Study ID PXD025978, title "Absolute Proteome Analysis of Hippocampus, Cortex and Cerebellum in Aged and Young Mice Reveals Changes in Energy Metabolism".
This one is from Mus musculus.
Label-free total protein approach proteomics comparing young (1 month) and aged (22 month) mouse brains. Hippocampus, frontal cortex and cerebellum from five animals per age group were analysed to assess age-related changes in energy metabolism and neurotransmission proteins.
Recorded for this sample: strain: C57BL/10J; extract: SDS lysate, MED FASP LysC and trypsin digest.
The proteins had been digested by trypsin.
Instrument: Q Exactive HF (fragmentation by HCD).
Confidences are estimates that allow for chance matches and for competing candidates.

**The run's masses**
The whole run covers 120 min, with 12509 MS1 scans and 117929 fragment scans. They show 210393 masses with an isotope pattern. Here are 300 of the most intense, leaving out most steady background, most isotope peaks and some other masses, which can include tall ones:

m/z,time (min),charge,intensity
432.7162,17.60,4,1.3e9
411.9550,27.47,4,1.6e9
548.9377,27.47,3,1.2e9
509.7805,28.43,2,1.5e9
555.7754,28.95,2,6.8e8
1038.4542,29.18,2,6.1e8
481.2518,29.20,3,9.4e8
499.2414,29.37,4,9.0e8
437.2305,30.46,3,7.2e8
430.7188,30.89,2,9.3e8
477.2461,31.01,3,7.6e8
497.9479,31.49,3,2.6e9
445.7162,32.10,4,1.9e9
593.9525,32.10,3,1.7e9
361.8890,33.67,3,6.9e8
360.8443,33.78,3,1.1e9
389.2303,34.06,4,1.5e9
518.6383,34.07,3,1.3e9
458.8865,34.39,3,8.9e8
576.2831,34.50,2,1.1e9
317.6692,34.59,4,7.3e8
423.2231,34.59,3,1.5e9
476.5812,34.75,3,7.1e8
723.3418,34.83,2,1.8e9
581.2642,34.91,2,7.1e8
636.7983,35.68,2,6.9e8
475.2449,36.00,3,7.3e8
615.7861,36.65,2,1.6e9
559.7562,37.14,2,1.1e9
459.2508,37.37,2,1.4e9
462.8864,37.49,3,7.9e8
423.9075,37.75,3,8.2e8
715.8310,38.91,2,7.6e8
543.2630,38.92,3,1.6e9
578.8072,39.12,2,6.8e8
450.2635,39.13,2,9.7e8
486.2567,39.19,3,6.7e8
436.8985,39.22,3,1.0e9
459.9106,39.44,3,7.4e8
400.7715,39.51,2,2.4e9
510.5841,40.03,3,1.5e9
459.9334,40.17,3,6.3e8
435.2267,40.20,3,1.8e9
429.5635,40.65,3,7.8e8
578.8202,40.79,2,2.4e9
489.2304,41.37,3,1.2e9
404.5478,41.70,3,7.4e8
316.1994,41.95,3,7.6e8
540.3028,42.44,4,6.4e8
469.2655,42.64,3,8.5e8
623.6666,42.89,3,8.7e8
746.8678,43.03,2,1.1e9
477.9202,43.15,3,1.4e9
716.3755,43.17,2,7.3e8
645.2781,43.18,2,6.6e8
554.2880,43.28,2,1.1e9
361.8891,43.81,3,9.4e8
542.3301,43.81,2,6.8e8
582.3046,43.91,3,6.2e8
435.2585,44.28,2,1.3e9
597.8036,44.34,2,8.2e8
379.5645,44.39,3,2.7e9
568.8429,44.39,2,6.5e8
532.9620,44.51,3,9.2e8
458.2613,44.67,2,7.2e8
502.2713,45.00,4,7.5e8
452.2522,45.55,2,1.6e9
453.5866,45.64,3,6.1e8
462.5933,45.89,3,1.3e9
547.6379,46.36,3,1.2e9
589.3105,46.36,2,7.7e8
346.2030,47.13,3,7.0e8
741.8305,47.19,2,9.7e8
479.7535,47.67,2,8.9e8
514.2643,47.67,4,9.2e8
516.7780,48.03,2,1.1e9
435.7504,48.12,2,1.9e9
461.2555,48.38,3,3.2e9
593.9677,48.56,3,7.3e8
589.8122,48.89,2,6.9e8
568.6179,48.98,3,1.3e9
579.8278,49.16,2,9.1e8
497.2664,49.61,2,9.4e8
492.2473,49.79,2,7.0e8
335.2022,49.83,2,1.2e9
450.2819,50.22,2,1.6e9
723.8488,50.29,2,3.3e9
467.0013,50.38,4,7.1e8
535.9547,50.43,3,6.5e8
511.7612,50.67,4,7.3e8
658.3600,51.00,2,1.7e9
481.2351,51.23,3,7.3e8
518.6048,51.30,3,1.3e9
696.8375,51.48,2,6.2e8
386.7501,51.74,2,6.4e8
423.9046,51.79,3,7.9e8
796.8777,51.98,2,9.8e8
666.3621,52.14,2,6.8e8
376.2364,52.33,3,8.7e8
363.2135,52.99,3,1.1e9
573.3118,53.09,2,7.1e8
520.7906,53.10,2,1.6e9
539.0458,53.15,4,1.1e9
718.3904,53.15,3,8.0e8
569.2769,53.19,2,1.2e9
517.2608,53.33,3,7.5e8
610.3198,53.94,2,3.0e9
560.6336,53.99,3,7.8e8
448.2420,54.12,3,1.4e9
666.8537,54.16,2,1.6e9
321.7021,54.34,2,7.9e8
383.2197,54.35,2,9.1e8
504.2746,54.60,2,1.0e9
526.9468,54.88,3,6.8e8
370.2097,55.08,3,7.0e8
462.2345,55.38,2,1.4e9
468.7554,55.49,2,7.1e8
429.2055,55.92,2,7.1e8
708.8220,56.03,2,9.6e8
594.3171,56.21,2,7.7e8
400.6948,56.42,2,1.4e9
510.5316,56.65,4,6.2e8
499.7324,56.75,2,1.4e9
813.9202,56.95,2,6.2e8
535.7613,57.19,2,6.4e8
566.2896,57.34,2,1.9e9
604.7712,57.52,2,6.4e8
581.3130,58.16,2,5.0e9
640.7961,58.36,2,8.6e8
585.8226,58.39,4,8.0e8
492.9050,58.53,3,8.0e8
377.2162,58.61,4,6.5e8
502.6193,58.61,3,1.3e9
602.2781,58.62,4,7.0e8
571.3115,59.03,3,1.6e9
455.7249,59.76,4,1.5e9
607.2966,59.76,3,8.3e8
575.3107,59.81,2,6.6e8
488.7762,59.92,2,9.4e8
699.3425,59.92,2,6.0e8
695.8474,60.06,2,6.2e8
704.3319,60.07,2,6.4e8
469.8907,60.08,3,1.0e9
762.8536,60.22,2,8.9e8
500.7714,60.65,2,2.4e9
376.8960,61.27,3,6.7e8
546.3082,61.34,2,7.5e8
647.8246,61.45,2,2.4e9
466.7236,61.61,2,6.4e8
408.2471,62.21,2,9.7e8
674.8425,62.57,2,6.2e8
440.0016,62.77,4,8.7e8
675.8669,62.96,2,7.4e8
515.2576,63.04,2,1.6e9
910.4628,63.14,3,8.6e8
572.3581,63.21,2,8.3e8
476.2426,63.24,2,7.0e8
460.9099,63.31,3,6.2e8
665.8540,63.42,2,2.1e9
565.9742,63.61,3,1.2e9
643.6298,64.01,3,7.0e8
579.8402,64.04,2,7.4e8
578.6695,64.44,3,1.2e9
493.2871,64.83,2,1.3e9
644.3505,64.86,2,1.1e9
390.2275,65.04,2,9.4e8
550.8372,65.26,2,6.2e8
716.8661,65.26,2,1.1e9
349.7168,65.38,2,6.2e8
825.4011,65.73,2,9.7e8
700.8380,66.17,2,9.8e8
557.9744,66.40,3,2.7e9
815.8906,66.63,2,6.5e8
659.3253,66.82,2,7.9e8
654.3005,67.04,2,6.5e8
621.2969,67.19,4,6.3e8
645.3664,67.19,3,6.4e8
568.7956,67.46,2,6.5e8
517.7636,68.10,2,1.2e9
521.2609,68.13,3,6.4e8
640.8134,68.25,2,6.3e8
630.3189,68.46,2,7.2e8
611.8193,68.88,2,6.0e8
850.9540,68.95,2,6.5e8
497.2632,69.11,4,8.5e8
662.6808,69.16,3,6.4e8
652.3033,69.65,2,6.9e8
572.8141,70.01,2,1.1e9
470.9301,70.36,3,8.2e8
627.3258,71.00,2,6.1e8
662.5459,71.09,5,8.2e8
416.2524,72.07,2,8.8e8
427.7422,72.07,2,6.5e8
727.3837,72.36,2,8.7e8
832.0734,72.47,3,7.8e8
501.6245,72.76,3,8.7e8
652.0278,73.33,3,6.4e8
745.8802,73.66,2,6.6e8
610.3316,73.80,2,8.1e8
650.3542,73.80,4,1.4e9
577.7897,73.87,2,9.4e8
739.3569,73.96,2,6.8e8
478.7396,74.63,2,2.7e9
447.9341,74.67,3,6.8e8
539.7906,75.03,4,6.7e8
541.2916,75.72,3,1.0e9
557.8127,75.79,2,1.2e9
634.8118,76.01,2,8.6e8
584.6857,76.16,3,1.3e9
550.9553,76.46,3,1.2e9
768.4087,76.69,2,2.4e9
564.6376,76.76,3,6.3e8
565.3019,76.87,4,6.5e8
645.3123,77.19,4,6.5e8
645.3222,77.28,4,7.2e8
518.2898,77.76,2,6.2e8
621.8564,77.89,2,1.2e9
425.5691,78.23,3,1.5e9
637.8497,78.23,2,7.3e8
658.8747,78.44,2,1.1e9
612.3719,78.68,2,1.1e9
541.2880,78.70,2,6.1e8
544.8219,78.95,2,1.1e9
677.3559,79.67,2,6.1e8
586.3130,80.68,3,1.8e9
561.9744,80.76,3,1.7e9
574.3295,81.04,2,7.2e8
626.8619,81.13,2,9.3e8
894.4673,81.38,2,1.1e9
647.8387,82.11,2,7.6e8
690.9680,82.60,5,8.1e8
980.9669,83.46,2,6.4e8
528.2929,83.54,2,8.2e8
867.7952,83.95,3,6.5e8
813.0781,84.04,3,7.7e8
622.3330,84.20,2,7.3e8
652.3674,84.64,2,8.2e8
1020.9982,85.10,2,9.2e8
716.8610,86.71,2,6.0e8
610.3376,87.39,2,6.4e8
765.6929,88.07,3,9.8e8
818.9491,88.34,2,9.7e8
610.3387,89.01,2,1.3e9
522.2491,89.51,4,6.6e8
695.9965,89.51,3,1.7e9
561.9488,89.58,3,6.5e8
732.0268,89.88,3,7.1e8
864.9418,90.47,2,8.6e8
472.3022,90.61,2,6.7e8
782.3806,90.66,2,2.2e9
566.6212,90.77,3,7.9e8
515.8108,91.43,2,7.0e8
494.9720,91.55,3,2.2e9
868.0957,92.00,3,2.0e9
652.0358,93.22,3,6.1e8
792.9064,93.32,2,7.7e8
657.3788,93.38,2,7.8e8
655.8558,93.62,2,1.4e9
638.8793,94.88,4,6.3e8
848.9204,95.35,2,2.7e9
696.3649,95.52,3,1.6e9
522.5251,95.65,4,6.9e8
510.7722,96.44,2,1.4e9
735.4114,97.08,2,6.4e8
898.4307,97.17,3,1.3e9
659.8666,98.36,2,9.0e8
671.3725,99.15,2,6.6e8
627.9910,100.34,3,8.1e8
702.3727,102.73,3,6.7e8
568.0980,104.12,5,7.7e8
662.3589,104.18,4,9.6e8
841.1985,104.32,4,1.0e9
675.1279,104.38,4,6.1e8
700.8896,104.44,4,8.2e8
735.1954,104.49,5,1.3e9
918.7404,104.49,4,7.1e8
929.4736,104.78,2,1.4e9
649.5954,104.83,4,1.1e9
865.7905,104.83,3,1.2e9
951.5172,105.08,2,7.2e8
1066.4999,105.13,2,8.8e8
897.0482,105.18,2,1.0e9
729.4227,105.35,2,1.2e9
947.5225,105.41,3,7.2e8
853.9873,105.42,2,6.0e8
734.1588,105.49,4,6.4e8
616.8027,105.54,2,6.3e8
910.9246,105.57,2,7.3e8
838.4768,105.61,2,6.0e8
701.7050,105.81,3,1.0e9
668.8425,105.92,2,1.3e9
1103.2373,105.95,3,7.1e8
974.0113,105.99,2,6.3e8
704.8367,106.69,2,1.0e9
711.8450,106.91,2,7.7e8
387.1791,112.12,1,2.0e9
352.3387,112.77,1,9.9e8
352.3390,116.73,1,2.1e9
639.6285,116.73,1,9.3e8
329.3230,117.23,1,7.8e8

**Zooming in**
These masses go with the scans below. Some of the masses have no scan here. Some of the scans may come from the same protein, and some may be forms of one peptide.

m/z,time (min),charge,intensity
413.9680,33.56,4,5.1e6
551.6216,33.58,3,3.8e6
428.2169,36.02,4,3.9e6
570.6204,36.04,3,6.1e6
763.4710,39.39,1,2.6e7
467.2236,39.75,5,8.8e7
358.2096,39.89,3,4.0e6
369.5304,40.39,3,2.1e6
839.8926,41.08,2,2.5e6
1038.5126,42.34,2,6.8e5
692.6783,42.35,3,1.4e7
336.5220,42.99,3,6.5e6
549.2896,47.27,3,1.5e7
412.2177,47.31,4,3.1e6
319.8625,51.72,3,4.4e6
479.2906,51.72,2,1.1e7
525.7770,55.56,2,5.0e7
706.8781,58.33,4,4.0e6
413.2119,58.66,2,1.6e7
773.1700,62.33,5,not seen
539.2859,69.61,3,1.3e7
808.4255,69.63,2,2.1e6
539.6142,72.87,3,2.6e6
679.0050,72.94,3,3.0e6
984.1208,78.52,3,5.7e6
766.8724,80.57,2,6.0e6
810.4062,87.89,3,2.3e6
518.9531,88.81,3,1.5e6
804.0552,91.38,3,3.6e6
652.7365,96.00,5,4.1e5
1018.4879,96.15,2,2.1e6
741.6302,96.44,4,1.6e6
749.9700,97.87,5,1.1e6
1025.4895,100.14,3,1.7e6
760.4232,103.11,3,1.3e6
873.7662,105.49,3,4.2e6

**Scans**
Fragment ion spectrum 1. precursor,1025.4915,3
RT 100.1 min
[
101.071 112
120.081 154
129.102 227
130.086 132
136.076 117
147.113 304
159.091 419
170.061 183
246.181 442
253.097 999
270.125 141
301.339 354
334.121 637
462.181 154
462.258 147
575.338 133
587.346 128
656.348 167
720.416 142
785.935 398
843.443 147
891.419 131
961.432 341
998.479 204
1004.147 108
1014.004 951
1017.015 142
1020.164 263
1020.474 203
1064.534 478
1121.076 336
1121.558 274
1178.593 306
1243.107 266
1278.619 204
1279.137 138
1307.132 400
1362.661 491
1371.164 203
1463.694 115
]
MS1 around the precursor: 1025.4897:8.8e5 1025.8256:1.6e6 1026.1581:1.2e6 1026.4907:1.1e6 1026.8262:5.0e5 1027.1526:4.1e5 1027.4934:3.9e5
Sequence: WM[+15.9949]QGAEDLTPEDDMPVGRNVLELTDVK
Confidence: fairly high, 90%
Peak labels:
m/z 147.113: y1+
m/z 246.181: y2+
m/z 462.258: y4+
m/z 575.338: y5+
m/z 720.416: y13++
m/z 785.935: y14++
m/z 843.443: y15++
m/z 1014.004: y18++
m/z 1064.534: y19++
m/z 1121.076: y20++
m/z 1178.593: y21++
m/z 1243.107: y22++
m/z 1278.619: y23++
m/z 1307.132: y24++
m/z 1371.164: y25++
m/z 334.121: b2+
m/z 462.181: b3+
m/z 129.102: y1-H2O+
m/z 130.086: y1-NH3+
m/z 1362.661: y25-NH3++
m/z 270.125: b2-CH4SO+
m/z 1004.147: p-CH4SO+++
m/z 101.071: imm Q
m/z 159.091: imm W

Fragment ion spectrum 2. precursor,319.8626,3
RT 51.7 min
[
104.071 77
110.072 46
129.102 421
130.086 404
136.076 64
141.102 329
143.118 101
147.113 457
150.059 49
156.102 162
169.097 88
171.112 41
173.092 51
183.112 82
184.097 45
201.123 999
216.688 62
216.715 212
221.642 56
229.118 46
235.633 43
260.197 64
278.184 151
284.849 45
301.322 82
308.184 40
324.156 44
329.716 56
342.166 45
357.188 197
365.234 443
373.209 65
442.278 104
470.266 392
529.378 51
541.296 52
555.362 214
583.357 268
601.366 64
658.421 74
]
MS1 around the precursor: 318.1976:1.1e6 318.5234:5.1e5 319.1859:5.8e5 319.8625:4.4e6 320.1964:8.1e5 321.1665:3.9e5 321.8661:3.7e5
Sequence: DIAERLLK
Confidence: high, 99%
Peak labels:
m/z 147.113: y1+
m/z 260.197: y2+
m/z 529.378: y4+
m/z 658.421: y5+
m/z 329.716: y5++
m/z 365.234: y6++
m/z 229.118: b2+
m/z 129.102: y1-H2O+
m/z 130.086: y1-NH3+
m/z 201.123: a2+
m/z 357.188: int AER

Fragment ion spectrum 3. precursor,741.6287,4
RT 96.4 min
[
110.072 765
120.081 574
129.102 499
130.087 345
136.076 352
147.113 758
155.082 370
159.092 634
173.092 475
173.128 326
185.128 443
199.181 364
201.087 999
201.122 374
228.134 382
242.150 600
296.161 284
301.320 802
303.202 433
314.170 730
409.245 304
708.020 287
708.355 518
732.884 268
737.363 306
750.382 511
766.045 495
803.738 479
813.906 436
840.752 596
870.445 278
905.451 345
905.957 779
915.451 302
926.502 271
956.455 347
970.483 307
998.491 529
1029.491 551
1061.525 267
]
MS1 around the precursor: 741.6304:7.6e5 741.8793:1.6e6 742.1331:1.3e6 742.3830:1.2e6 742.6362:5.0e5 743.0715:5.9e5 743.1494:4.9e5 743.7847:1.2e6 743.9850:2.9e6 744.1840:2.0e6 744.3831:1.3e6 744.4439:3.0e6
Sequence: EALLQLSSPLHFVNTHFNGAGSPQDGVK
Confidence: fairly high, 90%
Peak labels:
m/z 147.113: y1+
m/z 303.202: y3+
m/z 915.451: y10+
m/z 1029.491: y11+
m/z 956.455: y18++
m/z 1061.525: y20++
m/z 708.020: y20+++
m/z 766.045: y22+++
m/z 803.738: y23+++
m/z 201.087: b2+
m/z 314.170: b3+
m/z 129.102: y1-H2O+
m/z 130.087: y1-NH3+
m/z 296.161: b3-H2O+
m/z 409.245: b4-H2O+
m/z 173.092: a2+
m/z 173.128: int LS-CO
m/z 185.128: int AL
m/z 201.122: int LS
m/z 242.150: int LQ
m/z 110.072: imm H
m/z 120.081: imm F
m/z 708.355: y20+++ isotope

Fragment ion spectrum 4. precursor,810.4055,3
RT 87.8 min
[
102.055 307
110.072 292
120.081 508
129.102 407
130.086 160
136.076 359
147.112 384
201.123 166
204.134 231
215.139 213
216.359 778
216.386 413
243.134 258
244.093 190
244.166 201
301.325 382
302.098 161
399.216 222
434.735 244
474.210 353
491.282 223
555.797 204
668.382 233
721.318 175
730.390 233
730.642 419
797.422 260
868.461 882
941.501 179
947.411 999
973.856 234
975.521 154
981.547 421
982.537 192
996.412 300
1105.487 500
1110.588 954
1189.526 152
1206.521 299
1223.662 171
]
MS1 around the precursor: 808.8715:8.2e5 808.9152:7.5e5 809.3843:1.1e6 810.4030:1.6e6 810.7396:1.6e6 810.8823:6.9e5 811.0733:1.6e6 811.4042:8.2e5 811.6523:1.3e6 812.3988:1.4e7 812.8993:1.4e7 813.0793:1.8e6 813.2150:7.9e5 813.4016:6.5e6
Sequence: RNGLLNEALELTGTPEEEQMGK
Confidence: high, 99%
Peak labels:
m/z 147.112: y1+
m/z 204.134: y2+
m/z 721.318: y6+
m/z 947.411: y8+
m/z 474.210: y8++
m/z 1105.487: y10+
m/z 1206.521: y11+
m/z 668.382: b6+
m/z 797.422: b7+
m/z 399.216: b7++
m/z 868.461: b8+
m/z 434.735: b8++
m/z 981.547: b9+
m/z 491.282: b9++
m/z 1110.588: b10+
m/z 555.797: b10++
m/z 1223.662: b11+
m/z 129.102: y1-H2O+
m/z 130.086: y1-NH3+
m/z 215.139: int LT
m/z 243.134: int LE
m/z 244.093: int NE
m/z 102.055: imm E

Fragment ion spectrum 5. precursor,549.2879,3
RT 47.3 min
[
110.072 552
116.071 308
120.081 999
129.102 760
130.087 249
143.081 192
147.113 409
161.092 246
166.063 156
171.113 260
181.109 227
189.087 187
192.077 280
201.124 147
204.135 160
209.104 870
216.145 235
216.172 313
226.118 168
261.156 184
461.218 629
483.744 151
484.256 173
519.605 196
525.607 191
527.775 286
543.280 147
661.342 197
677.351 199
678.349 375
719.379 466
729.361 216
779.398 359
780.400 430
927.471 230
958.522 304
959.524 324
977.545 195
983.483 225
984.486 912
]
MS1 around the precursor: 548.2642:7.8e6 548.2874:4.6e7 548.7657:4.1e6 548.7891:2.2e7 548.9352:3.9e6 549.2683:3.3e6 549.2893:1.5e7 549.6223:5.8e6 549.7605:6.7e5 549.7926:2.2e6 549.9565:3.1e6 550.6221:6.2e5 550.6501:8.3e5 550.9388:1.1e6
Sequence: AHTSRFITASLPCNK
Confidence: fairly high, 90%
Peak labels:
m/z 147.113: y1+
m/z 261.156: y2+
m/z 461.218: y4+
m/z 719.379: y13++
m/z 525.607: y14+++
m/z 209.104: b2+
m/z 129.102: y1-H2O+
m/z 130.087: y1-NH3+
m/z 779.398: y14-NH3++
m/z 484.256: b9-H2O++
m/z 527.775: b10-H2O++
m/z 181.109: a2+
m/z 543.280: p-H2O+++
m/z 161.092: int TS-CO
m/z 189.087: int TS
m/z 201.124: int SL
m/z 110.072: imm H
m/z 120.081: imm F

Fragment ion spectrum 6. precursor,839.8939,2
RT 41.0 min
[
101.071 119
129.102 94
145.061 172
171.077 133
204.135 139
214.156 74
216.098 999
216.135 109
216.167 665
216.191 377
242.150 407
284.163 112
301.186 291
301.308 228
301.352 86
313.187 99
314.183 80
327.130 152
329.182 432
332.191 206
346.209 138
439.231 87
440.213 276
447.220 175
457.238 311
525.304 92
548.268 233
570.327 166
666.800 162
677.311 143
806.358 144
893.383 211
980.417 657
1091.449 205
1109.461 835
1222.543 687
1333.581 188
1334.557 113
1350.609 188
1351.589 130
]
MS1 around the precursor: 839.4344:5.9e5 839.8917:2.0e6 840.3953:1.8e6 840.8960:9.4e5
Sequence: SGALQIESSEETDQGK
Confidence: high, 99%
Peak labels:
m/z 204.135: y2+
m/z 332.191: y3+
m/z 447.220: y4+
m/z 548.268: y5+
m/z 677.311: y6+
m/z 806.358: y7+
m/z 893.383: y8+
m/z 980.417: y9+
m/z 1109.461: y10+
m/z 1222.543: y11+
m/z 1350.609: y12+
m/z 145.061: b2+
m/z 216.098: b3+
m/z 329.182: b4+
m/z 457.238: b5+
m/z 570.327: b6+
m/z 129.102: y1-H2O+
m/z 314.183: y3-H2O+
m/z 1091.449: y10-H2O+
m/z 1333.581: y12-NH3+
m/z 666.800: y12-H2O++
m/z 439.231: b5-H2O+
m/z 440.213: b5-NH3+
m/z 301.186: a4+
m/z 214.156: int LQ-CO
m/z 242.150: int LQ
m/z 313.187: int ALQ
m/z 101.071: imm Q

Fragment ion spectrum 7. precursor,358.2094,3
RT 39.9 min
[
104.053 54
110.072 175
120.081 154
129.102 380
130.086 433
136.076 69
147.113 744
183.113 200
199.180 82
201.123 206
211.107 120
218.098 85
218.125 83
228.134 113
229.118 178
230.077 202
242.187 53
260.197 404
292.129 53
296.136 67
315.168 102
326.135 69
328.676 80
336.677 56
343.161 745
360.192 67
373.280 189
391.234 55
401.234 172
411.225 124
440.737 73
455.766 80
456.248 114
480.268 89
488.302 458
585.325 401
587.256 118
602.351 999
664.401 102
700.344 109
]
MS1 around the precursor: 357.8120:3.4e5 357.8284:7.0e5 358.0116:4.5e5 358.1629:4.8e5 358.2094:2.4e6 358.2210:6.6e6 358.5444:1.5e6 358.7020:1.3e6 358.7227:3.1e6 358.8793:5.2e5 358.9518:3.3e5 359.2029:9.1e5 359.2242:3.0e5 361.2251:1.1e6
Sequence: LGTHYQIIK
Confidence: high, 99%
Peak labels:
m/z 147.113: y1+
m/z 260.197: y2+
m/z 373.280: y3+
m/z 664.401: y5+
m/z 401.234: y6++
m/z 480.268: y8++
m/z 700.344: b6+
m/z 129.102: y1-H2O+
m/z 130.086: y1-NH3+
m/z 242.187: y2-H2O+
m/z 296.136: int GTH
m/z 110.072: imm H
m/z 136.076: imm Y

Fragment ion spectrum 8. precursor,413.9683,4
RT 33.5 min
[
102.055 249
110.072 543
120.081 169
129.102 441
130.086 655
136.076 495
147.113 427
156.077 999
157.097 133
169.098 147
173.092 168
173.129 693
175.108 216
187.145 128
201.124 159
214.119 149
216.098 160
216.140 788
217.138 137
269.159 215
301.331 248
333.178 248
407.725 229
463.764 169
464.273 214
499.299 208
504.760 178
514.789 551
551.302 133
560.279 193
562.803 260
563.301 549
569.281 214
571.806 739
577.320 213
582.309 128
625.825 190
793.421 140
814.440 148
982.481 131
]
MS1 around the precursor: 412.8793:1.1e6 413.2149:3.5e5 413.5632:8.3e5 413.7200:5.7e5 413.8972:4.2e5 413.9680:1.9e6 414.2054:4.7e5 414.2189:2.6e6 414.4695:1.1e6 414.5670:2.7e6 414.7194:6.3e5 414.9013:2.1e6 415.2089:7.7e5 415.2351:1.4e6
Sequence: TTSLIESQHHHLLH
Confidence: fairly high, 90%
Peak labels:
m/z 156.077: y1+
m/z 269.159: y2+
m/z 793.421: y6+
m/z 504.760: y8++
m/z 569.281: y9++
m/z 625.825: y10++
m/z 560.279: y9-H2O++
m/z 175.108: a2+
m/z 102.055: imm E
m/z 110.072: imm H

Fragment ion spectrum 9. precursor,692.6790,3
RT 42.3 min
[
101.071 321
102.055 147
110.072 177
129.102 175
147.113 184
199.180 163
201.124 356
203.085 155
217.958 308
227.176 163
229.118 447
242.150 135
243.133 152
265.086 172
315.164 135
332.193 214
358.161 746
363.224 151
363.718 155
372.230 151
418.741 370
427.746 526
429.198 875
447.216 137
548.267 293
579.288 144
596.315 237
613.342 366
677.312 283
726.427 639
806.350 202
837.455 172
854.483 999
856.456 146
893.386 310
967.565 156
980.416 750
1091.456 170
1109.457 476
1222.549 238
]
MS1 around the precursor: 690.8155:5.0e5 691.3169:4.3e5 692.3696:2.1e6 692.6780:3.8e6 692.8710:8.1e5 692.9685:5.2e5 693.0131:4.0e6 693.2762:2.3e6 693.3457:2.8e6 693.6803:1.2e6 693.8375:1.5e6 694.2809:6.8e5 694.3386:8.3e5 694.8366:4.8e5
Against scan 6, the neutral mass is about 397.24 Da heavier. Shared peaks include scan 6's y4+, y5+, y6+, y7+, y8+, y9+, y10+ and y11+. Shifted by that mass: that scan's b3+ to 613.342 (b6+ here), b4+ to 726.427 (b7+ here), b5+ to 854.483 (b8+ here), b6+ to 967.565 (b9+ here).
Sequence: QLRSGALQIESSEETDQGK
Confidence: high, 99%
Peak labels:
m/z 147.113: y1+
m/z 332.193: y3+
m/z 447.216: y4+
m/z 548.267: y5+
m/z 677.312: y6+
m/z 806.350: y7+
m/z 893.386: y8+
m/z 980.416: y9+
m/z 1109.457: y10+
m/z 1222.549: y11+
m/z 242.150: b2+
m/z 613.342: b6+
m/z 726.427: b7+
m/z 363.718: b7++
m/z 854.483: b8+
m/z 427.746: b8++
m/z 967.565: b9+
m/z 129.102: y1-H2O+
m/z 315.164: y3-NH3+
m/z 1091.456: y10-H2O+
m/z 596.315: b6-NH3+
m/z 837.455: b8-NH3+
m/z 418.741: b8-H2O++
m/z 101.071: a1+
m/z 243.133: int IE
m/z 102.055: imm E

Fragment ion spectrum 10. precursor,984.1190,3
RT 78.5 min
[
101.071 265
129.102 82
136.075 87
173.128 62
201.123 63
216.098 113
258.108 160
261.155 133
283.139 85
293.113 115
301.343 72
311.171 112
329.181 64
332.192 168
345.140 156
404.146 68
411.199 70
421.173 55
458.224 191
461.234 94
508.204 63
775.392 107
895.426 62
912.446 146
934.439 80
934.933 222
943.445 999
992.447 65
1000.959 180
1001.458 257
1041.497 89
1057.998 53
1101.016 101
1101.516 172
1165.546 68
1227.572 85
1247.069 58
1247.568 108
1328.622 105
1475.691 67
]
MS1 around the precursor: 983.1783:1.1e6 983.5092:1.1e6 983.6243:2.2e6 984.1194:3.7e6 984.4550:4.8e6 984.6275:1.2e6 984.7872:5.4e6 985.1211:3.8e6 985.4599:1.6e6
Sequence: LSQEYESIDPGQQFTWEHSNLEANK
Confidence: high, 99%
Peak labels:
m/z 261.155: y2+
m/z 332.192: y3+
m/z 461.234: y4+
m/z 775.392: y7+
m/z 912.446: y8+
m/z 1041.497: y9+
m/z 1227.572: y10+
m/z 1328.622: y11+
m/z 943.445: y16++
m/z 1000.959: y17++
m/z 1101.016: y19++
m/z 1165.546: y20++
m/z 1247.069: y21++
m/z 201.123: b2+
m/z 329.181: b3+
m/z 458.224: b4+
m/z 129.102: y1-H2O+
m/z 895.426: y8-NH3+
m/z 934.439: y16-H2O++
m/z 934.933: y16-NH3++
m/z 992.447: y17-NH3++
m/z 311.171: b3-H2O+
m/z 173.128: a2+
m/z 216.098: int SQ
m/z 258.108: int QE
m/z 283.139: int PGQ
m/z 293.113: int EY
m/z 345.140: int SQE
m/z 411.199: int PGQQ
m/z 421.173: int QEY
m/z 508.204: int SQEY
m/z 101.071: imm Q
m/z 136.075: imm Y
m/z 1001.458: y17++ isotope
m/z 1101.516: y19++ isotope
m/z 1247.568: y21++ isotope

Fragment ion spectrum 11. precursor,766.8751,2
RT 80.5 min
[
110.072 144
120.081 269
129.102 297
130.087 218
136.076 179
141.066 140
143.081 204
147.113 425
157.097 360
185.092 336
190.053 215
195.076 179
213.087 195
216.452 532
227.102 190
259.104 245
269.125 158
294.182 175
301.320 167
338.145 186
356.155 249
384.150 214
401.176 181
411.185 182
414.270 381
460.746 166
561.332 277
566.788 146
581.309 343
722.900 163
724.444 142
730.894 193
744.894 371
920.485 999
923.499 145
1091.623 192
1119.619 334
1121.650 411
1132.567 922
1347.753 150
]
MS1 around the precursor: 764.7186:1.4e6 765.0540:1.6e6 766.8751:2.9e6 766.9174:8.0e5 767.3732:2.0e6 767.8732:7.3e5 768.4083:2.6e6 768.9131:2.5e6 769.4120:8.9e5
Sequence: AASGNPDPEITWFK
Confidence: fairly high, 90%
Peak labels:
m/z 147.113: y1+
m/z 294.182: y2+
m/z 581.309: y4+
m/z 920.485: y7+
m/z 460.746: y7++
m/z 1132.567: y9+
m/z 566.788: y9++
m/z 143.081: b2+
m/z 401.176: b5+
m/z 129.102: y1-H2O+
m/z 130.087: y1-NH3+
m/z 269.125: b4-H2O+
m/z 384.150: b5-NH3+
m/z 185.092: int PD-CO
m/z 213.087: int PD
m/z 227.102: int PE
m/z 259.104: int SGN
m/z 356.155: int SGNP
m/z 120.081: imm F

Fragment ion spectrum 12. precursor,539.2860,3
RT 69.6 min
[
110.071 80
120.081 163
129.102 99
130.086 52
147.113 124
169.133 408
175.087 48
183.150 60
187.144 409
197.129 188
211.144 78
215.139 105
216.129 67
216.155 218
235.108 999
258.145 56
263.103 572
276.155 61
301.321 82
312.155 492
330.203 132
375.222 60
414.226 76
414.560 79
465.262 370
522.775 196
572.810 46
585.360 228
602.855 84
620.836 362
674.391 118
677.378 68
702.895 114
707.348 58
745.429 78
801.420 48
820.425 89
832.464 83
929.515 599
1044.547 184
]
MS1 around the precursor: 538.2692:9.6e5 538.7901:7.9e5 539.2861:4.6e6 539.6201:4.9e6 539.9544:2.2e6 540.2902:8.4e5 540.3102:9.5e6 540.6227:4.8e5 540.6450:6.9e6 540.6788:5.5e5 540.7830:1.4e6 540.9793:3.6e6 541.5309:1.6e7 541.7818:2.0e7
Sequence: DFLPVDPSASNGRIK
Confidence: high, 99%
Peak labels:
m/z 147.113: y1+
m/z 674.391: y6+
m/z 745.429: y7+
m/z 832.464: y8+
m/z 929.515: y9+
m/z 465.262: y9++
m/z 1044.547: y10+
m/z 522.775: y10++
m/z 620.836: y12++
m/z 414.226: y12+++
m/z 677.378: y13++
m/z 263.103: b2+
m/z 129.102: y1-H2O+
m/z 130.086: y1-NH3+
m/z 235.108: a2+
m/z 169.133: int PV-CO
m/z 183.150: int LP-CO
m/z 197.129: int PV
m/z 211.144: int LP
m/z 312.155: int PVD
m/z 120.081: imm F
m/z 414.560: y12+++ isotope

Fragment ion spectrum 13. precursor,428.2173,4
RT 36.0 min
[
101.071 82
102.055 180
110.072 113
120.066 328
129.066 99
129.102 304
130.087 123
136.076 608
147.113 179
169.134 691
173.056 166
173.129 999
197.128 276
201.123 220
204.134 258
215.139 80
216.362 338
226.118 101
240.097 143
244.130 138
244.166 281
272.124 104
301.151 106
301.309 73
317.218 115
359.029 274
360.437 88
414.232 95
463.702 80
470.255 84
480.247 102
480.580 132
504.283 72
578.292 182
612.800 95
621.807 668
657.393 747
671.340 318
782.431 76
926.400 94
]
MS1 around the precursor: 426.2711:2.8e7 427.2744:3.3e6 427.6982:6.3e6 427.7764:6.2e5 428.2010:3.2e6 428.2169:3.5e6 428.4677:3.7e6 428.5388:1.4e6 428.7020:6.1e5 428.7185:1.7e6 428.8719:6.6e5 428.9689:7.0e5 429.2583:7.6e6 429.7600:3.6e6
Sequence: DGVPVSSEAERHELGK
Confidence: high, 99%
Peak labels:
m/z 147.113: y1+
m/z 204.134: y2+
m/z 317.218: y3+
m/z 470.255: y8++
m/z 578.292: y10++
m/z 621.807: y11++
m/z 671.340: y12++
m/z 480.247: y13+++
m/z 360.437: y13++++
m/z 173.056: b2+
m/z 272.124: b3+
m/z 129.102: y1-H2O+
m/z 130.087: y1-NH3+
m/z 612.800: y11-H2O++
m/z 244.130: a3+
m/z 102.055: imm E
m/z 110.072: imm H
m/z 480.580: y13+++ isotope

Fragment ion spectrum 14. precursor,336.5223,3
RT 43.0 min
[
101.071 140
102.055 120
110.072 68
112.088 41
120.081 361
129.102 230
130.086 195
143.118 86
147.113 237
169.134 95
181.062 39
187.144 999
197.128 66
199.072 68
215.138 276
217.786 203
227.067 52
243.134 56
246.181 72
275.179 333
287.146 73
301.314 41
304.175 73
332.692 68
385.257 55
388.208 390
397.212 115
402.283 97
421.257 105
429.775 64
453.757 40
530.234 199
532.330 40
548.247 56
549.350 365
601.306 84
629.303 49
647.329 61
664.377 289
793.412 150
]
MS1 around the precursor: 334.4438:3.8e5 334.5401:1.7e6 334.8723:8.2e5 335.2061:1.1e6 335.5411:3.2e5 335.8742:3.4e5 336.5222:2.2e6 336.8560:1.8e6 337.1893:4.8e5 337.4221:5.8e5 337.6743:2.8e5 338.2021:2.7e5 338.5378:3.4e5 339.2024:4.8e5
Sequence: TLEDFRVK
Confidence: high, 99%
Peak labels:
m/z 147.113: y1+
m/z 246.181: y2+
m/z 402.283: y3+
m/z 549.350: y4+
m/z 275.179: y4++
m/z 664.377: y5+
m/z 332.692: y5++
m/z 793.412: y6+
m/z 397.212: y6++
m/z 453.757: y7++
m/z 215.138: b2+
m/z 129.102: y1-H2O+
m/z 130.086: y1-NH3+
m/z 385.257: y3-NH3+
m/z 388.208: y6-H2O++
m/z 197.128: b2-H2O+
m/z 187.144: a2+
m/z 243.134: int LE
m/z 304.175: int FR
m/z 548.247: int EDFR
m/z 102.055: imm E
m/z 112.088: imm R-NH3
m/z 120.081: imm F

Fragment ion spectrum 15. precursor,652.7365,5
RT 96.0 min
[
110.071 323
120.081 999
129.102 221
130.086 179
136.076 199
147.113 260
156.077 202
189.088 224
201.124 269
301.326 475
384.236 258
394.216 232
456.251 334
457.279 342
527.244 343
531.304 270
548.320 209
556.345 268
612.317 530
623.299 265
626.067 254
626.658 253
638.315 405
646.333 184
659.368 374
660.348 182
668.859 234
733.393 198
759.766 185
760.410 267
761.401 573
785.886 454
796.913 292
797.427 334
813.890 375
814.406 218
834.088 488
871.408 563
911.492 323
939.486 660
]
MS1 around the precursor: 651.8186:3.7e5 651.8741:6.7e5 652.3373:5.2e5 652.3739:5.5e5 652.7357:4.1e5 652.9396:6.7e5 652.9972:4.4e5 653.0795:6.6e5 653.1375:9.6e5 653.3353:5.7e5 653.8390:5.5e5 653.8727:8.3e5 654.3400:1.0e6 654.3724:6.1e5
Sequence: RINFQTPGMLSHPPIPITDMAEHMERLK
Confidence: fairly high, 90%
Peak labels:
m/z 147.113: y1+
m/z 785.886: y13++
m/z 939.486: y16++
m/z 626.658: y16+++
m/z 834.088: y22+++
m/z 384.236: b3+
m/z 531.304: b4+
m/z 659.368: b5+
m/z 760.410: b6+
m/z 129.102: y1-H2O+
m/z 130.086: y1-NH3+
m/z 623.299: int PGMLSH
m/z 110.071: imm H
m/z 120.081: imm F

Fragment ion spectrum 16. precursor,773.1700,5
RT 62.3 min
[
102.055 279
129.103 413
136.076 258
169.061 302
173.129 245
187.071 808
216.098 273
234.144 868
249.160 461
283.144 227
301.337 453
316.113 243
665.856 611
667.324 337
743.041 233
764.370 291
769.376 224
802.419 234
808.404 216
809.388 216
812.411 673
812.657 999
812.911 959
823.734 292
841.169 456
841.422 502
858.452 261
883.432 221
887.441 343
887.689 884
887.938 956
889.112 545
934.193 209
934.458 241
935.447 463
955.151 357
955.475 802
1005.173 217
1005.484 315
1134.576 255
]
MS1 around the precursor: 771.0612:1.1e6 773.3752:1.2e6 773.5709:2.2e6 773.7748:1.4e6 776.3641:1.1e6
Sequence: [+42.0106]-SGEGENPASKPTPVQDVQGDGRWMSLHHRFVADSK
Confidence: low, 40%
Peak labels:
m/z 234.144: y2+
m/z 823.734: y21+++
m/z 889.112: y23+++
m/z 955.151: y25+++
m/z 187.071: b2+
m/z 316.113: b3+
m/z 129.103: y1-H2O+
m/z 169.061: b2-H2O+
m/z 102.055: a1+

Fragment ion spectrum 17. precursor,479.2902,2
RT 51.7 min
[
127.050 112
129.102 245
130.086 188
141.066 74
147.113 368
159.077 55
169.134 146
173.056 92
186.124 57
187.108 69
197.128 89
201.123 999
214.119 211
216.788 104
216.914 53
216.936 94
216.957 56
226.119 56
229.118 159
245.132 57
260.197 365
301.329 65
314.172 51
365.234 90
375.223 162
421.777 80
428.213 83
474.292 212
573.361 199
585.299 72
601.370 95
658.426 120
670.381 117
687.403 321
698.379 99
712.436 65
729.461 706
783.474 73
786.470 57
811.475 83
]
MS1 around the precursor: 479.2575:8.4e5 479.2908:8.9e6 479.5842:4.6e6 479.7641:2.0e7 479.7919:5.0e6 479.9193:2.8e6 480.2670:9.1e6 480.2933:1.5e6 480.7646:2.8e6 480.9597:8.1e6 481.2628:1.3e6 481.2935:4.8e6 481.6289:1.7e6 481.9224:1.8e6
Same neutral mass as scan 2, at another charge and at about the same time. The peaks in common include that scan's b2+, y1+, y2+, y5+ and y6++.
Sequence: DIAERLLK
Confidence: high, 99%
Peak labels:
m/z 147.113: y1+
m/z 260.197: y2+
m/z 658.426: y5+
m/z 729.461: y6+
m/z 365.234: y6++
m/z 421.777: y7++
m/z 229.118: b2+
m/z 585.299: b5+
m/z 698.379: b6+
m/z 811.475: b7+
m/z 129.102: y1-H2O+
m/z 130.086: y1-NH3+
m/z 712.436: y6-NH3+
m/z 201.123: a2+
m/z 783.474: a7+
m/z 314.172: int IAE

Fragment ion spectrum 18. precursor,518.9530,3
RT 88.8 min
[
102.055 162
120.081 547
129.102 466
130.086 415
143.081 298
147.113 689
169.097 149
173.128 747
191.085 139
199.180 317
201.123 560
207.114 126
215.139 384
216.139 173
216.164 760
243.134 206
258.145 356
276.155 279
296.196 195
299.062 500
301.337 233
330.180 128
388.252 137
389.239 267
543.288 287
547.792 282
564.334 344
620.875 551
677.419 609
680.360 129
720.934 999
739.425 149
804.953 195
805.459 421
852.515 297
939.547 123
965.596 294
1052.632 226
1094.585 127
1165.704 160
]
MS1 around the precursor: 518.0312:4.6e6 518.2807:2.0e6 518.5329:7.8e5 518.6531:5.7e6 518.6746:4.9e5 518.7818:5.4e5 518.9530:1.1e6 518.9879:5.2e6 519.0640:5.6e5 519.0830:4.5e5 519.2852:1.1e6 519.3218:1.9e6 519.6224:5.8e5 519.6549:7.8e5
Sequence: FSILPAVFHPGNQK
Confidence: fairly high, 90%
Peak labels:
m/z 147.113: y1+
m/z 543.288: y5+
m/z 680.360: y6+
m/z 1094.585: y10+
m/z 547.792: y10++
m/z 129.102: y1-H2O+
m/z 130.086: y1-NH3+
m/z 258.145: y2-NH3+
m/z 330.180: b3-H2O+
m/z 207.114: a2+
m/z 120.081: imm F

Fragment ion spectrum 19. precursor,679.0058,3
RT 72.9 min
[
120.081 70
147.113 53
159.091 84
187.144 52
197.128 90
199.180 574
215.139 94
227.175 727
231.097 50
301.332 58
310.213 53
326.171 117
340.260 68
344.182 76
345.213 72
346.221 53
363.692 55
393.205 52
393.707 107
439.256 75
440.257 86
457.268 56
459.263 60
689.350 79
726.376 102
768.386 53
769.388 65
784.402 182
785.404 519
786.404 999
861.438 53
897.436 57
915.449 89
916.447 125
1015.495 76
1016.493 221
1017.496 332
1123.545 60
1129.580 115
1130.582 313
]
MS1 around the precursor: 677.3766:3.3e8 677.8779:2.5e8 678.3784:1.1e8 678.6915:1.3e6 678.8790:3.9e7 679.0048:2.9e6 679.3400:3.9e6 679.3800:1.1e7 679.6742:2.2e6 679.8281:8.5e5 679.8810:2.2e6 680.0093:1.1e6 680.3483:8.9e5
Sequence: TVRQFQFTDWPEQGAPK
Confidence: low, 60%
Peak labels:
m/z 147.113: y1+
m/z 726.376: y7+
m/z 363.692: y7++
m/z 1123.545: b9+
m/z 120.081: imm F
m/z 159.091: imm W

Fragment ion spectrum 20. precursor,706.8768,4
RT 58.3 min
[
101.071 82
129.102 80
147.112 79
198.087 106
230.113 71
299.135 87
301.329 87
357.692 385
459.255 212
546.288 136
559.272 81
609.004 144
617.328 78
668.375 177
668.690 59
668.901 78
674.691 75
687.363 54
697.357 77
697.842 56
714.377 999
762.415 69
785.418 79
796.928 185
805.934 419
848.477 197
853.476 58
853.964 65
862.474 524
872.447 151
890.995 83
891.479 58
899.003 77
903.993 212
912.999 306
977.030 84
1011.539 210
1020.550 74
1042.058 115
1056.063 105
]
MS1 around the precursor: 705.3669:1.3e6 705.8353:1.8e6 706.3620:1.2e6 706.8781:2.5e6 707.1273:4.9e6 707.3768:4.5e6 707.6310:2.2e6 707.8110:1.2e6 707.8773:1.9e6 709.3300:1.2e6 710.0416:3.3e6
Sequence: ATVNARPQRILDTSSLTQSAPASPTNK
Confidence: fairly high, 90%
Peak labels:
m/z 147.112: y1+
m/z 459.255: y4+
m/z 546.288: y5+
m/z 617.328: y6+
m/z 714.377: y7+
m/z 357.692: y7++
m/z 785.418: y8+
m/z 872.447: y9+
m/z 668.375: b12++
m/z 762.415: b14++
m/z 805.934: b15++
m/z 862.474: b16++
m/z 912.999: b17++
m/z 609.004: b17+++
m/z 977.030: b18++
m/z 1020.550: b19++
m/z 1056.063: b20++
m/z 129.102: y1-H2O+
m/z 697.357: y7-NH3+
m/z 796.928: b15-H2O++
m/z 853.476: b16-H2O++
m/z 853.964: b16-NH3++
m/z 903.993: b17-H2O++
m/z 1011.539: b19-H2O++
m/z 230.113: int TQ
m/z 101.071: imm Q

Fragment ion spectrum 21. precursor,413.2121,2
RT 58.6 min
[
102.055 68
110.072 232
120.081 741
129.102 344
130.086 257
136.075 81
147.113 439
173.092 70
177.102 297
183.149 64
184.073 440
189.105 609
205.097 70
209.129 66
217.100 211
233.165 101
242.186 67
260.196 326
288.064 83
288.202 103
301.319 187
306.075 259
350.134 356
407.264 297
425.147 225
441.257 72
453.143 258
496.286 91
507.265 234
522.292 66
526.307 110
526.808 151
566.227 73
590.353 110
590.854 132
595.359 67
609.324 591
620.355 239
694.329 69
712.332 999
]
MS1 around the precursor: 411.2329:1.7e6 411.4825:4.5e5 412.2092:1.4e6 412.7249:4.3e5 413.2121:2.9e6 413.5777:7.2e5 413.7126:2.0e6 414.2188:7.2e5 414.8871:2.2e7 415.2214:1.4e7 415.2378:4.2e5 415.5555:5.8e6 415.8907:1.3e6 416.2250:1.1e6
Sequence: LCSDFLK
Confidence: high, 99%
Peak labels:
m/z 147.113: y1+
m/z 260.196: y2+
m/z 407.264: y3+
m/z 522.292: y4+
m/z 609.324: y5+
m/z 712.332: y6+
m/z 217.100: b2+
m/z 566.227: b5+
m/z 129.102: y1-H2O+
m/z 130.086: y1-NH3+
m/z 242.186: y2-H2O+
m/z 694.329: y6-H2O+
m/z 189.105: a2+
m/z 288.064: int CSD-H2O
m/z 306.075: int CSD
m/z 350.134: int SDF
m/z 453.143: int CSDF
m/z 120.081: imm F

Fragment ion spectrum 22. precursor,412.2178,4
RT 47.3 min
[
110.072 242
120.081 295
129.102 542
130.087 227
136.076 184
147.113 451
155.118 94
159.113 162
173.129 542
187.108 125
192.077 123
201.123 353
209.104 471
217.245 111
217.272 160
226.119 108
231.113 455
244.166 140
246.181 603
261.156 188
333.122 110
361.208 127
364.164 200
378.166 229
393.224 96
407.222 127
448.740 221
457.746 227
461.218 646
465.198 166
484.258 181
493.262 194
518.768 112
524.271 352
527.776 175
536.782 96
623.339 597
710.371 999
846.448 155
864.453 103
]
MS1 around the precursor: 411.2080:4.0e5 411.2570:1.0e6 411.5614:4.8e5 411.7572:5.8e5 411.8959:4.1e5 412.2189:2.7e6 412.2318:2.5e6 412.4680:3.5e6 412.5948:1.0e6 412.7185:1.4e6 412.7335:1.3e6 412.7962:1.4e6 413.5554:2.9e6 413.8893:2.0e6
Same neutral mass as scan 5, at another charge and at about the same time. Recurring here: scan 5's b2+, y1+, y2+ and y4+.
Sequence: AHTSRFITASLPCNK
Confidence: high, 99%
Peak labels:
m/z 147.113: y1+
m/z 261.156: y2+
m/z 364.164: y3+
m/z 461.218: y4+
m/z 231.113: y4++
m/z 209.104: b2+
m/z 407.222: b7++
m/z 457.746: b8++
m/z 493.262: b9++
m/z 536.782: b10++
m/z 129.102: y1-H2O+
m/z 130.087: y1-NH3+
m/z 710.371: y13-H2O++
m/z 448.740: b8-H2O++
m/z 484.258: b9-H2O++
m/z 527.776: b10-H2O++
m/z 173.129: int SL-CO
m/z 201.123: int SL
m/z 110.072: imm H
m/z 120.081: imm F

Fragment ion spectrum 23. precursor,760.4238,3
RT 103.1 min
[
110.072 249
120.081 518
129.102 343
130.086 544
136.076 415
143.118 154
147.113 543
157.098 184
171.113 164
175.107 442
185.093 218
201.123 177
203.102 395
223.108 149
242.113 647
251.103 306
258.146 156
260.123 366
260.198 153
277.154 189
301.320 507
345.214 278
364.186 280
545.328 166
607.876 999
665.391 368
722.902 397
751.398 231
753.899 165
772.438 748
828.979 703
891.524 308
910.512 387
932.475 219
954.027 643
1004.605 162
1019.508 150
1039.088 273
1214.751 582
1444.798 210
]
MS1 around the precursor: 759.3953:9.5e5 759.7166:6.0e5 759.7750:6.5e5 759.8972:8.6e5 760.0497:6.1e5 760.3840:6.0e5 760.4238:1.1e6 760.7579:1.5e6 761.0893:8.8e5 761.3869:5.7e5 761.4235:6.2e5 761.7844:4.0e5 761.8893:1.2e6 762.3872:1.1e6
Sequence: TTGLSYLVDDPLLSVRTSTIK
Confidence: high, 99%
Peak labels:
m/z 147.113: y1+
m/z 260.198: y2+
m/z 891.524: y8+
m/z 1004.605: y9+
m/z 1214.751: y11+
m/z 607.876: y11++
m/z 665.391: y12++
m/z 1444.798: y13+
m/z 722.902: y13++
m/z 772.438: y14++
m/z 828.979: y15++
m/z 910.512: y16++
m/z 954.027: y17++
m/z 1039.088: y19++
m/z 203.102: b2+
m/z 260.123: b3+
m/z 129.102: y1-H2O+
m/z 130.086: y1-NH3+
m/z 185.093: b2-H2O+
m/z 242.113: b3-H2O+
m/z 932.475: b9-H2O+
m/z 175.107: a2+
m/z 143.118: int GL-CO
m/z 171.113: int GL
m/z 201.123: int LS
m/z 223.108: int SY-CO
m/z 251.103: int SY
m/z 258.146: int GLS
m/z 277.154: int YL
m/z 364.186: int LSY
m/z 136.076: imm Y

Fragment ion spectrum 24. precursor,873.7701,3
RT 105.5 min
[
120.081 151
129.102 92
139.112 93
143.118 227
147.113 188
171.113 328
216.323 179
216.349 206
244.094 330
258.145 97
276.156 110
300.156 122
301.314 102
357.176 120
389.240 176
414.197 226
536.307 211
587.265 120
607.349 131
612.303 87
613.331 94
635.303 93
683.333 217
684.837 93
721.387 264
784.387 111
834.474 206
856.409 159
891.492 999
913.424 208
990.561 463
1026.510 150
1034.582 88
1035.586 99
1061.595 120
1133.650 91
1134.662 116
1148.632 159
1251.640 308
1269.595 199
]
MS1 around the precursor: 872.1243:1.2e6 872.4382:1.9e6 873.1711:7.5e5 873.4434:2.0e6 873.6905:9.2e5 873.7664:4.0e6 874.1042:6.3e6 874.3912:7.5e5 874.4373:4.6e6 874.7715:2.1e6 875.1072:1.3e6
Sequence: AVENPTATEIQDVCSAVGLNAFLEK
Confidence: high, 99%
Peak labels:
m/z 147.113: y1+
m/z 276.156: y2+
m/z 389.240: y3+
m/z 536.307: y4+
m/z 607.349: y5+
m/z 721.387: y6+
m/z 834.474: y7+
m/z 891.492: y8+
m/z 990.561: y9+
m/z 1061.595: y10+
m/z 1148.632: y11+
m/z 1251.640: y12+
m/z 171.113: b2+
m/z 300.156: b3+
m/z 414.197: b4+
m/z 612.303: b6+
m/z 683.333: b7+
m/z 784.387: b8+
m/z 913.424: b9+
m/z 1026.510: b10+
m/z 1269.595: b12+
m/z 129.102: y1-H2O+
m/z 258.145: y2-H2O+
m/z 143.118: a2+
m/z 244.094: int EN
m/z 357.176: int IQD
m/z 120.081: imm F

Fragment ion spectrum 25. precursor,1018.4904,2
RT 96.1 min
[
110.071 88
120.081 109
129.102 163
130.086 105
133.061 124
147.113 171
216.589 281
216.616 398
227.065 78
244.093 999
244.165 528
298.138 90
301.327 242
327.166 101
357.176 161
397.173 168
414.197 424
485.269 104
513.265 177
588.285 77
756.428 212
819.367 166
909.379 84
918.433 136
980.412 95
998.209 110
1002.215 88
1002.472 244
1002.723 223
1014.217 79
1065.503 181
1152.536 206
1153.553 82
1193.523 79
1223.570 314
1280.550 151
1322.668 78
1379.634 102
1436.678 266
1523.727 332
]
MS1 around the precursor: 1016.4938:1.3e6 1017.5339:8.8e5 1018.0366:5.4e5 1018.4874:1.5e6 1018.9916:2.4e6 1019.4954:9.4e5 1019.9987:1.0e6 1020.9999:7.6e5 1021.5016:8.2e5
Sequence: DQIGVSGGVASFVCQATGDPK
Confidence: high, 99%
Peak labels:
m/z 147.113: y1+
m/z 244.165: y2+
m/z 819.367: y8+
m/z 918.433: y9+
m/z 1065.503: y10+
m/z 1152.536: y11+
m/z 1223.570: y12+
m/z 1436.678: y15+
m/z 244.093: b2+
m/z 357.176: b3+
m/z 414.197: b4+
m/z 513.265: b5+
m/z 129.102: y1-H2O+
m/z 130.086: y1-NH3+
m/z 227.065: b2-NH3+
m/z 397.173: b4-NH3+
m/z 485.269: a5+
m/z 120.081: imm F

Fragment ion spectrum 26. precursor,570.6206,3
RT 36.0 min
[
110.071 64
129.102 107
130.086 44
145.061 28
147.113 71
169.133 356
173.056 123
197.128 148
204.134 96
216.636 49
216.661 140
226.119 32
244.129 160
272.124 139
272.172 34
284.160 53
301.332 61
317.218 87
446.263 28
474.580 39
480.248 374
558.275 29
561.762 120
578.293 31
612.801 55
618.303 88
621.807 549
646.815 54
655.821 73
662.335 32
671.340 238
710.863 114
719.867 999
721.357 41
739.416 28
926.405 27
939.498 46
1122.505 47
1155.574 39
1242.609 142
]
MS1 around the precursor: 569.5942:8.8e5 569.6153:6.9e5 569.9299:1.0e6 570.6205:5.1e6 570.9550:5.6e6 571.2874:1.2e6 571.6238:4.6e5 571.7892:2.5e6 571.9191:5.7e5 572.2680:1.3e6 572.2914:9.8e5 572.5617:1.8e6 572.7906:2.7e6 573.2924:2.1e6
The same neutral mass as scan 13, in a different charge state and at about the same time. Recurring here: that scan's b3+, y1+, y2+, y3+, y10++, y11++, y12++ and y13+++.
Sequence: DGVPVSSEAERHELGK
Confidence: high, 99%
Peak labels:
m/z 147.113: y1+
m/z 204.134: y2+
m/z 317.218: y3+
m/z 446.263: y4+
m/z 739.416: y6+
m/z 939.498: y8+
m/z 1155.574: y10+
m/z 578.293: y10++
m/z 1242.609: y11+
m/z 621.807: y11++
m/z 671.340: y12++
m/z 719.867: y13++
m/z 480.248: y13+++
m/z 173.056: b2+
m/z 272.124: b3+
m/z 129.102: y1-H2O+
m/z 130.086: y1-NH3+
m/z 612.801: y11-H2O++
m/z 662.335: y12-H2O++
m/z 710.863: y13-H2O++
m/z 145.061: a2+
m/z 244.129: a3+
m/z 169.133: int VP-CO
m/z 197.128: int VP
m/z 284.160: int PVS
m/z 110.071: imm H

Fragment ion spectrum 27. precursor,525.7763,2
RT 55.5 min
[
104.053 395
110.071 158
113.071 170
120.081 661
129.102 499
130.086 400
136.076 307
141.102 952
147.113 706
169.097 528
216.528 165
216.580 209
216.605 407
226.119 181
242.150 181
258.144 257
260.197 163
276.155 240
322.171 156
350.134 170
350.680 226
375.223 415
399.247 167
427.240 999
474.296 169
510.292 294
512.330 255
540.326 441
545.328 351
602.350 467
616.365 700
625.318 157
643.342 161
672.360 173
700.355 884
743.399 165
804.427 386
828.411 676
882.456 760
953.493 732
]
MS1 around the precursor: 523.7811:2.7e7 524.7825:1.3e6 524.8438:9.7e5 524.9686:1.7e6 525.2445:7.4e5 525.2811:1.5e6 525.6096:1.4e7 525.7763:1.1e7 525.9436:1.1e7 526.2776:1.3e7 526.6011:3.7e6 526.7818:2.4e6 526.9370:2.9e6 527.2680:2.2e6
Sequence: PAGSIDSYLK
Confidence: high, 99%
Peak labels:
m/z 147.113: y1+
m/z 260.197: y2+
m/z 510.292: y4+
m/z 625.318: y5+
m/z 882.456: y8+
m/z 953.493: y9+
m/z 169.097: b2+
m/z 226.119: b3+
m/z 129.102: y1-H2O+
m/z 130.086: y1-NH3+
m/z 141.102: a2+
m/z 258.144: int GSI
m/z 136.076: imm Y

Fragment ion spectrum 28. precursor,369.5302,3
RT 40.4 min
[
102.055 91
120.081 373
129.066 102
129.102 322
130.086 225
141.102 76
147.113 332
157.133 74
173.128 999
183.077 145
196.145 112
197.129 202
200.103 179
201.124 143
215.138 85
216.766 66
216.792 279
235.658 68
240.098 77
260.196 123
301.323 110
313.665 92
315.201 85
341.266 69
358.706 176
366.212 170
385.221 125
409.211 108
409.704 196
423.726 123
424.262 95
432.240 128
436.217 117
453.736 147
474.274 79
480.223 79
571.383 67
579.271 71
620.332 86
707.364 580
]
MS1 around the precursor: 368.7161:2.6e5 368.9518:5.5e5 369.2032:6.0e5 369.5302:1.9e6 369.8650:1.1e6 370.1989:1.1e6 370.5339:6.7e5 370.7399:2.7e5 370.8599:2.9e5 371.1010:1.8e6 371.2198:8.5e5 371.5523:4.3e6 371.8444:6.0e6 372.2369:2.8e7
Sequence: SLAQSWRMK
Confidence: high, 99%
Peak labels:
m/z 147.113: y1+
m/z 620.332: y4+
m/z 707.364: y5+
m/z 453.736: y7++
m/z 201.124: b2+
m/z 129.102: y1-H2O+
m/z 130.086: y1-NH3+
m/z 409.211: y6-H2O++
m/z 409.704: y6-NH3++
m/z 173.128: a2+
m/z 200.103: int AQ

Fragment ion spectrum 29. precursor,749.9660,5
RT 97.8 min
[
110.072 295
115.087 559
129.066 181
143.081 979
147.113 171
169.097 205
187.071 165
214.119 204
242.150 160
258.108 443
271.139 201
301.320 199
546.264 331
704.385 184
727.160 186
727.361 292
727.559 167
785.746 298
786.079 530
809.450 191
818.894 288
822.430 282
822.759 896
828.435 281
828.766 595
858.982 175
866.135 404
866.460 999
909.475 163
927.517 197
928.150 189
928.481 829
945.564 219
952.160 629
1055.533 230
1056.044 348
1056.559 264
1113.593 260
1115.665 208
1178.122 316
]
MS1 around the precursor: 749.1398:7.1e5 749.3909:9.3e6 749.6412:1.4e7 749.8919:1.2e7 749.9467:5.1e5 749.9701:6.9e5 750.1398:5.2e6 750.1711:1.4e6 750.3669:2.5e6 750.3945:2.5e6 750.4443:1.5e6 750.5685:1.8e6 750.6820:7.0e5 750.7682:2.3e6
Sequence: DPVEMRRINFQTPGMLSHPPIPITDMAEHMER
Confidence: low, 60%
Peak labels:
m/z 818.894: y14++
m/z 546.264: y14+++
m/z 1055.533: b18++
m/z 110.072: imm H

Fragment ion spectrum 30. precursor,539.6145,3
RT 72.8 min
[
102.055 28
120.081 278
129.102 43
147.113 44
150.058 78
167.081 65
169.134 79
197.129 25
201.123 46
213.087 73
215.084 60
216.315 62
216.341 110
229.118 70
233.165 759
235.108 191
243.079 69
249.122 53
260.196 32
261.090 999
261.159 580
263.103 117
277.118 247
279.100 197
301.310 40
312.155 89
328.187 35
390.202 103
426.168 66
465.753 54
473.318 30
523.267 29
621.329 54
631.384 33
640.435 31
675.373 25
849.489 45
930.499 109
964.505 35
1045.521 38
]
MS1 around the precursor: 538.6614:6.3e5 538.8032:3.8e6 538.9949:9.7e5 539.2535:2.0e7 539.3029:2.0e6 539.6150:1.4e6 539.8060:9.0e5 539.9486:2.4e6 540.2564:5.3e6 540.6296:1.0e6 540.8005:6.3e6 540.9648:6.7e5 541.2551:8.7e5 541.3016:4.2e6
Relative to scan 12, this peptide measures about 0.99 Da heavier. The peaks in common include scan 12's b2+ and y1+. Shifted by that mass, divided by the ion's charge: that scan's y6+ to 675.373, y9+ to 930.499, y9++ to 465.753, y10+ to 1045.521, y10++ to 523.267.
Sequence: DFLPVDPSASN[+0.9840]GRIK
Confidence: fairly high, 90%
Peak labels:
m/z 147.113: y1+
m/z 260.196: y2+
m/z 473.318: y4+
m/z 675.373: y6+
m/z 930.499: y9+
m/z 465.753: y9++
m/z 1045.521: y10+
m/z 523.267: y10++
m/z 621.329: y12++
m/z 263.103: b2+
m/z 129.102: y1-H2O+
m/z 235.108: a2+
m/z 120.081: imm F

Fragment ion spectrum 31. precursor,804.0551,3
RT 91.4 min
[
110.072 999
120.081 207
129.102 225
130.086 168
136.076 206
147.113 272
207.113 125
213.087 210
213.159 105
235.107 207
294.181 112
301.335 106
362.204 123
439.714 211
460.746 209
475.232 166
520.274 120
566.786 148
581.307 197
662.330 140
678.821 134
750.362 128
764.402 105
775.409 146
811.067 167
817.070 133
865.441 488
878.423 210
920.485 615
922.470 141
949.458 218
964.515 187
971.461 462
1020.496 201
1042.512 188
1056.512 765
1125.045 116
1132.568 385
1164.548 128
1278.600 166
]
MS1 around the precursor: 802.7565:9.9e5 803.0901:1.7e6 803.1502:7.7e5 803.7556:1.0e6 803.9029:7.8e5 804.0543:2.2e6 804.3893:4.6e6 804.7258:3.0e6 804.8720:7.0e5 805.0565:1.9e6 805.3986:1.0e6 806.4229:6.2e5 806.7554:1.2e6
Relative to scan 11, the neutral mass is about 877.41 Da heavier. The peaks in common include scan 11's y1+, y2+, y4+, y7+, y7++, y9+ and y9++. Moved by the same mass: that scan's b2+ to 1020.496 (b10+ here), b5+ to 1278.600 (b13+ here).
Sequence: TRTATMLCAASGNPDPEITWFK
Confidence: high, 99%
Peak labels:
m/z 147.113: y1+
m/z 294.181: y2+
m/z 581.307: y4+
m/z 920.485: y7+
m/z 460.746: y7++
m/z 1132.568: y9+
m/z 566.786: y9++
m/z 662.330: b6+
m/z 775.409: b7+
m/z 878.423: b8+
m/z 439.714: b8++
m/z 949.458: b9+
m/z 475.232: b9++
m/z 1020.496: b10+
m/z 1164.548: b12+
m/z 1278.600: b13+
m/z 129.102: y1-H2O+
m/z 130.086: y1-NH3+
m/z 207.113: b4-NH3++
m/z 213.087: int PD
m/z 120.081: imm F

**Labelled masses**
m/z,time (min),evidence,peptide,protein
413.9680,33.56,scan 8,TTSLIESQHHHLLH,Kcnd3
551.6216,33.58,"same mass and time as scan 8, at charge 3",TTSLIESQHHHLLH,Kcnd3
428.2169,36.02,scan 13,DGVPVSSEAERHELGK,Ergic3
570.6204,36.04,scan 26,DGVPVSSEAERHELGK,Ergic3
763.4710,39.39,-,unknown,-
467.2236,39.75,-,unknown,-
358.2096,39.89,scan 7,LGTHYQIIK,Poglut1
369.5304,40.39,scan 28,SLAQSWRMK,Rptor
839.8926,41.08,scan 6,SGALQIESSEETDQGK,Ptprs
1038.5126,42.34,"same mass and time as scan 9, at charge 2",QLRSGALQIESSEETDQGK,Ptprs
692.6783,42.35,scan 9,QLRSGALQIESSEETDQGK,Ptprs
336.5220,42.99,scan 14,TLEDFRVK,Ergic3
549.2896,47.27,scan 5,AHTSRFITASLPCNK,Ptprs
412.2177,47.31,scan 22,AHTSRFITASLPCNK,Ptprs
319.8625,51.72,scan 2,DIAERLLK,Kiaa0513
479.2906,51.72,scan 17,DIAERLLK,Kiaa0513
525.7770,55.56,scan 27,PAGSIDSYLK,Kiaa0513
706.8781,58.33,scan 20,ATVNARPQRILDTSSLTQSAPASPTNK,Rptor
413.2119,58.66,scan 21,LCSDFLK,Kiaa0513
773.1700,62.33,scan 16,[+42.0106]-SGEGENPASKPTPVQDVQGDGRWMSLHHRFVADSK (only a guess),"Pafah1b3, if the peptide is right"
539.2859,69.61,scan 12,DFLPVDPSASNGRIK,Ptprs
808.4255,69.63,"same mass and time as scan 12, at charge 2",DFLPVDPSASNGRIK,Ptprs
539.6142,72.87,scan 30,DFLPVDPSASN[+0.9840]GRIK,Ptprs
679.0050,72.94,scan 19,TVRQFQFTDWPEQGAPK (uncertain),"Ptprs, if the peptide is right"
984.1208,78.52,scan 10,LSQEYESIDPGQQFTWEHSNLEANK,Ptprs
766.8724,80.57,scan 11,AASGNPDPEITWFK,Ptprs (or a close relative)
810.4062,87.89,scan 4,RNGLLNEALELTGTPEEEQMGK,Kcnd3
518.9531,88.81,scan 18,FSILPAVFHPGNQK,Ptprs
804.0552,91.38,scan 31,TRTATMLCAASGNPDPEITWFK,Ptprs (or a close relative)
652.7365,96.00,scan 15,RINFQTPGMLSHPPIPITDMAEHMERLK,Ptprs
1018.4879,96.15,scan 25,DQIGVSGGVASFVCQATGDPK,Ptprs
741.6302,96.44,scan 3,EALLQLSSPLHFVNTHFNGAGSPQDGVK,Retreg2
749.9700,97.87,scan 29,DPVEMRRINFQTPGMLSHPPIPITDMAEHMER (uncertain),"Ptprs, if the peptide is right"
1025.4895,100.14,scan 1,WM[+15.9949]QGAEDLTPEDDMPVGRNVLELTDVK,Ptprs
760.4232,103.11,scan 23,TTGLSYLVDDPLLSVRTSTIK,Kcnd3
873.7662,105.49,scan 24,AVENPTATEIQDVCSAVGLNAFLEK,Srp19

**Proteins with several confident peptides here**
- Scans 1, 5, 6, 9, 10, 11, 12, 15, 18, 22, 25, 30 and 31: 11 peptides of Receptor-type tyrosine-protein phosphatase S (Ptprs, B0V2N1). These scans cover residues 41-61, 149-204, 265-291, 1188-1201, 1318-1345, 1352-1376 and 1651-1665 of its 1907 residues. 2 of the peptides could also come from a close relative. Scans 19 and 29 may belong here too.
- Scans 2, 17, 21 and 27: 3 peptides of Uncharacterized protein KIAA0513 (Kiaa0513, Q8R0A7). These scans cover residues 205-214, 225-232 and 375-381 of its 407 residues.
- Scans 4, 8 and 23: 3 peptides of A-type voltage-gated potassium channel KCND3 (Kcnd3, Q9Z0V1). These scans cover residues 446-481 and 486-506 of its 655 residues.
- Scans 13, 14 and 26: 2 peptides of Endoplasmic reticulum-Golgi intermediate compartment protein 3 (Ergic3, Q9CQE7). These scans cover residues 16-23 and 111-126 of its 383 residues.
- Scans 20 and 28: 2 peptides of Regulatory-associated protein of mTOR (Rptor, Q8K4Q0). These scans cover residues 44-52 and 841-867 of its 1335 residues.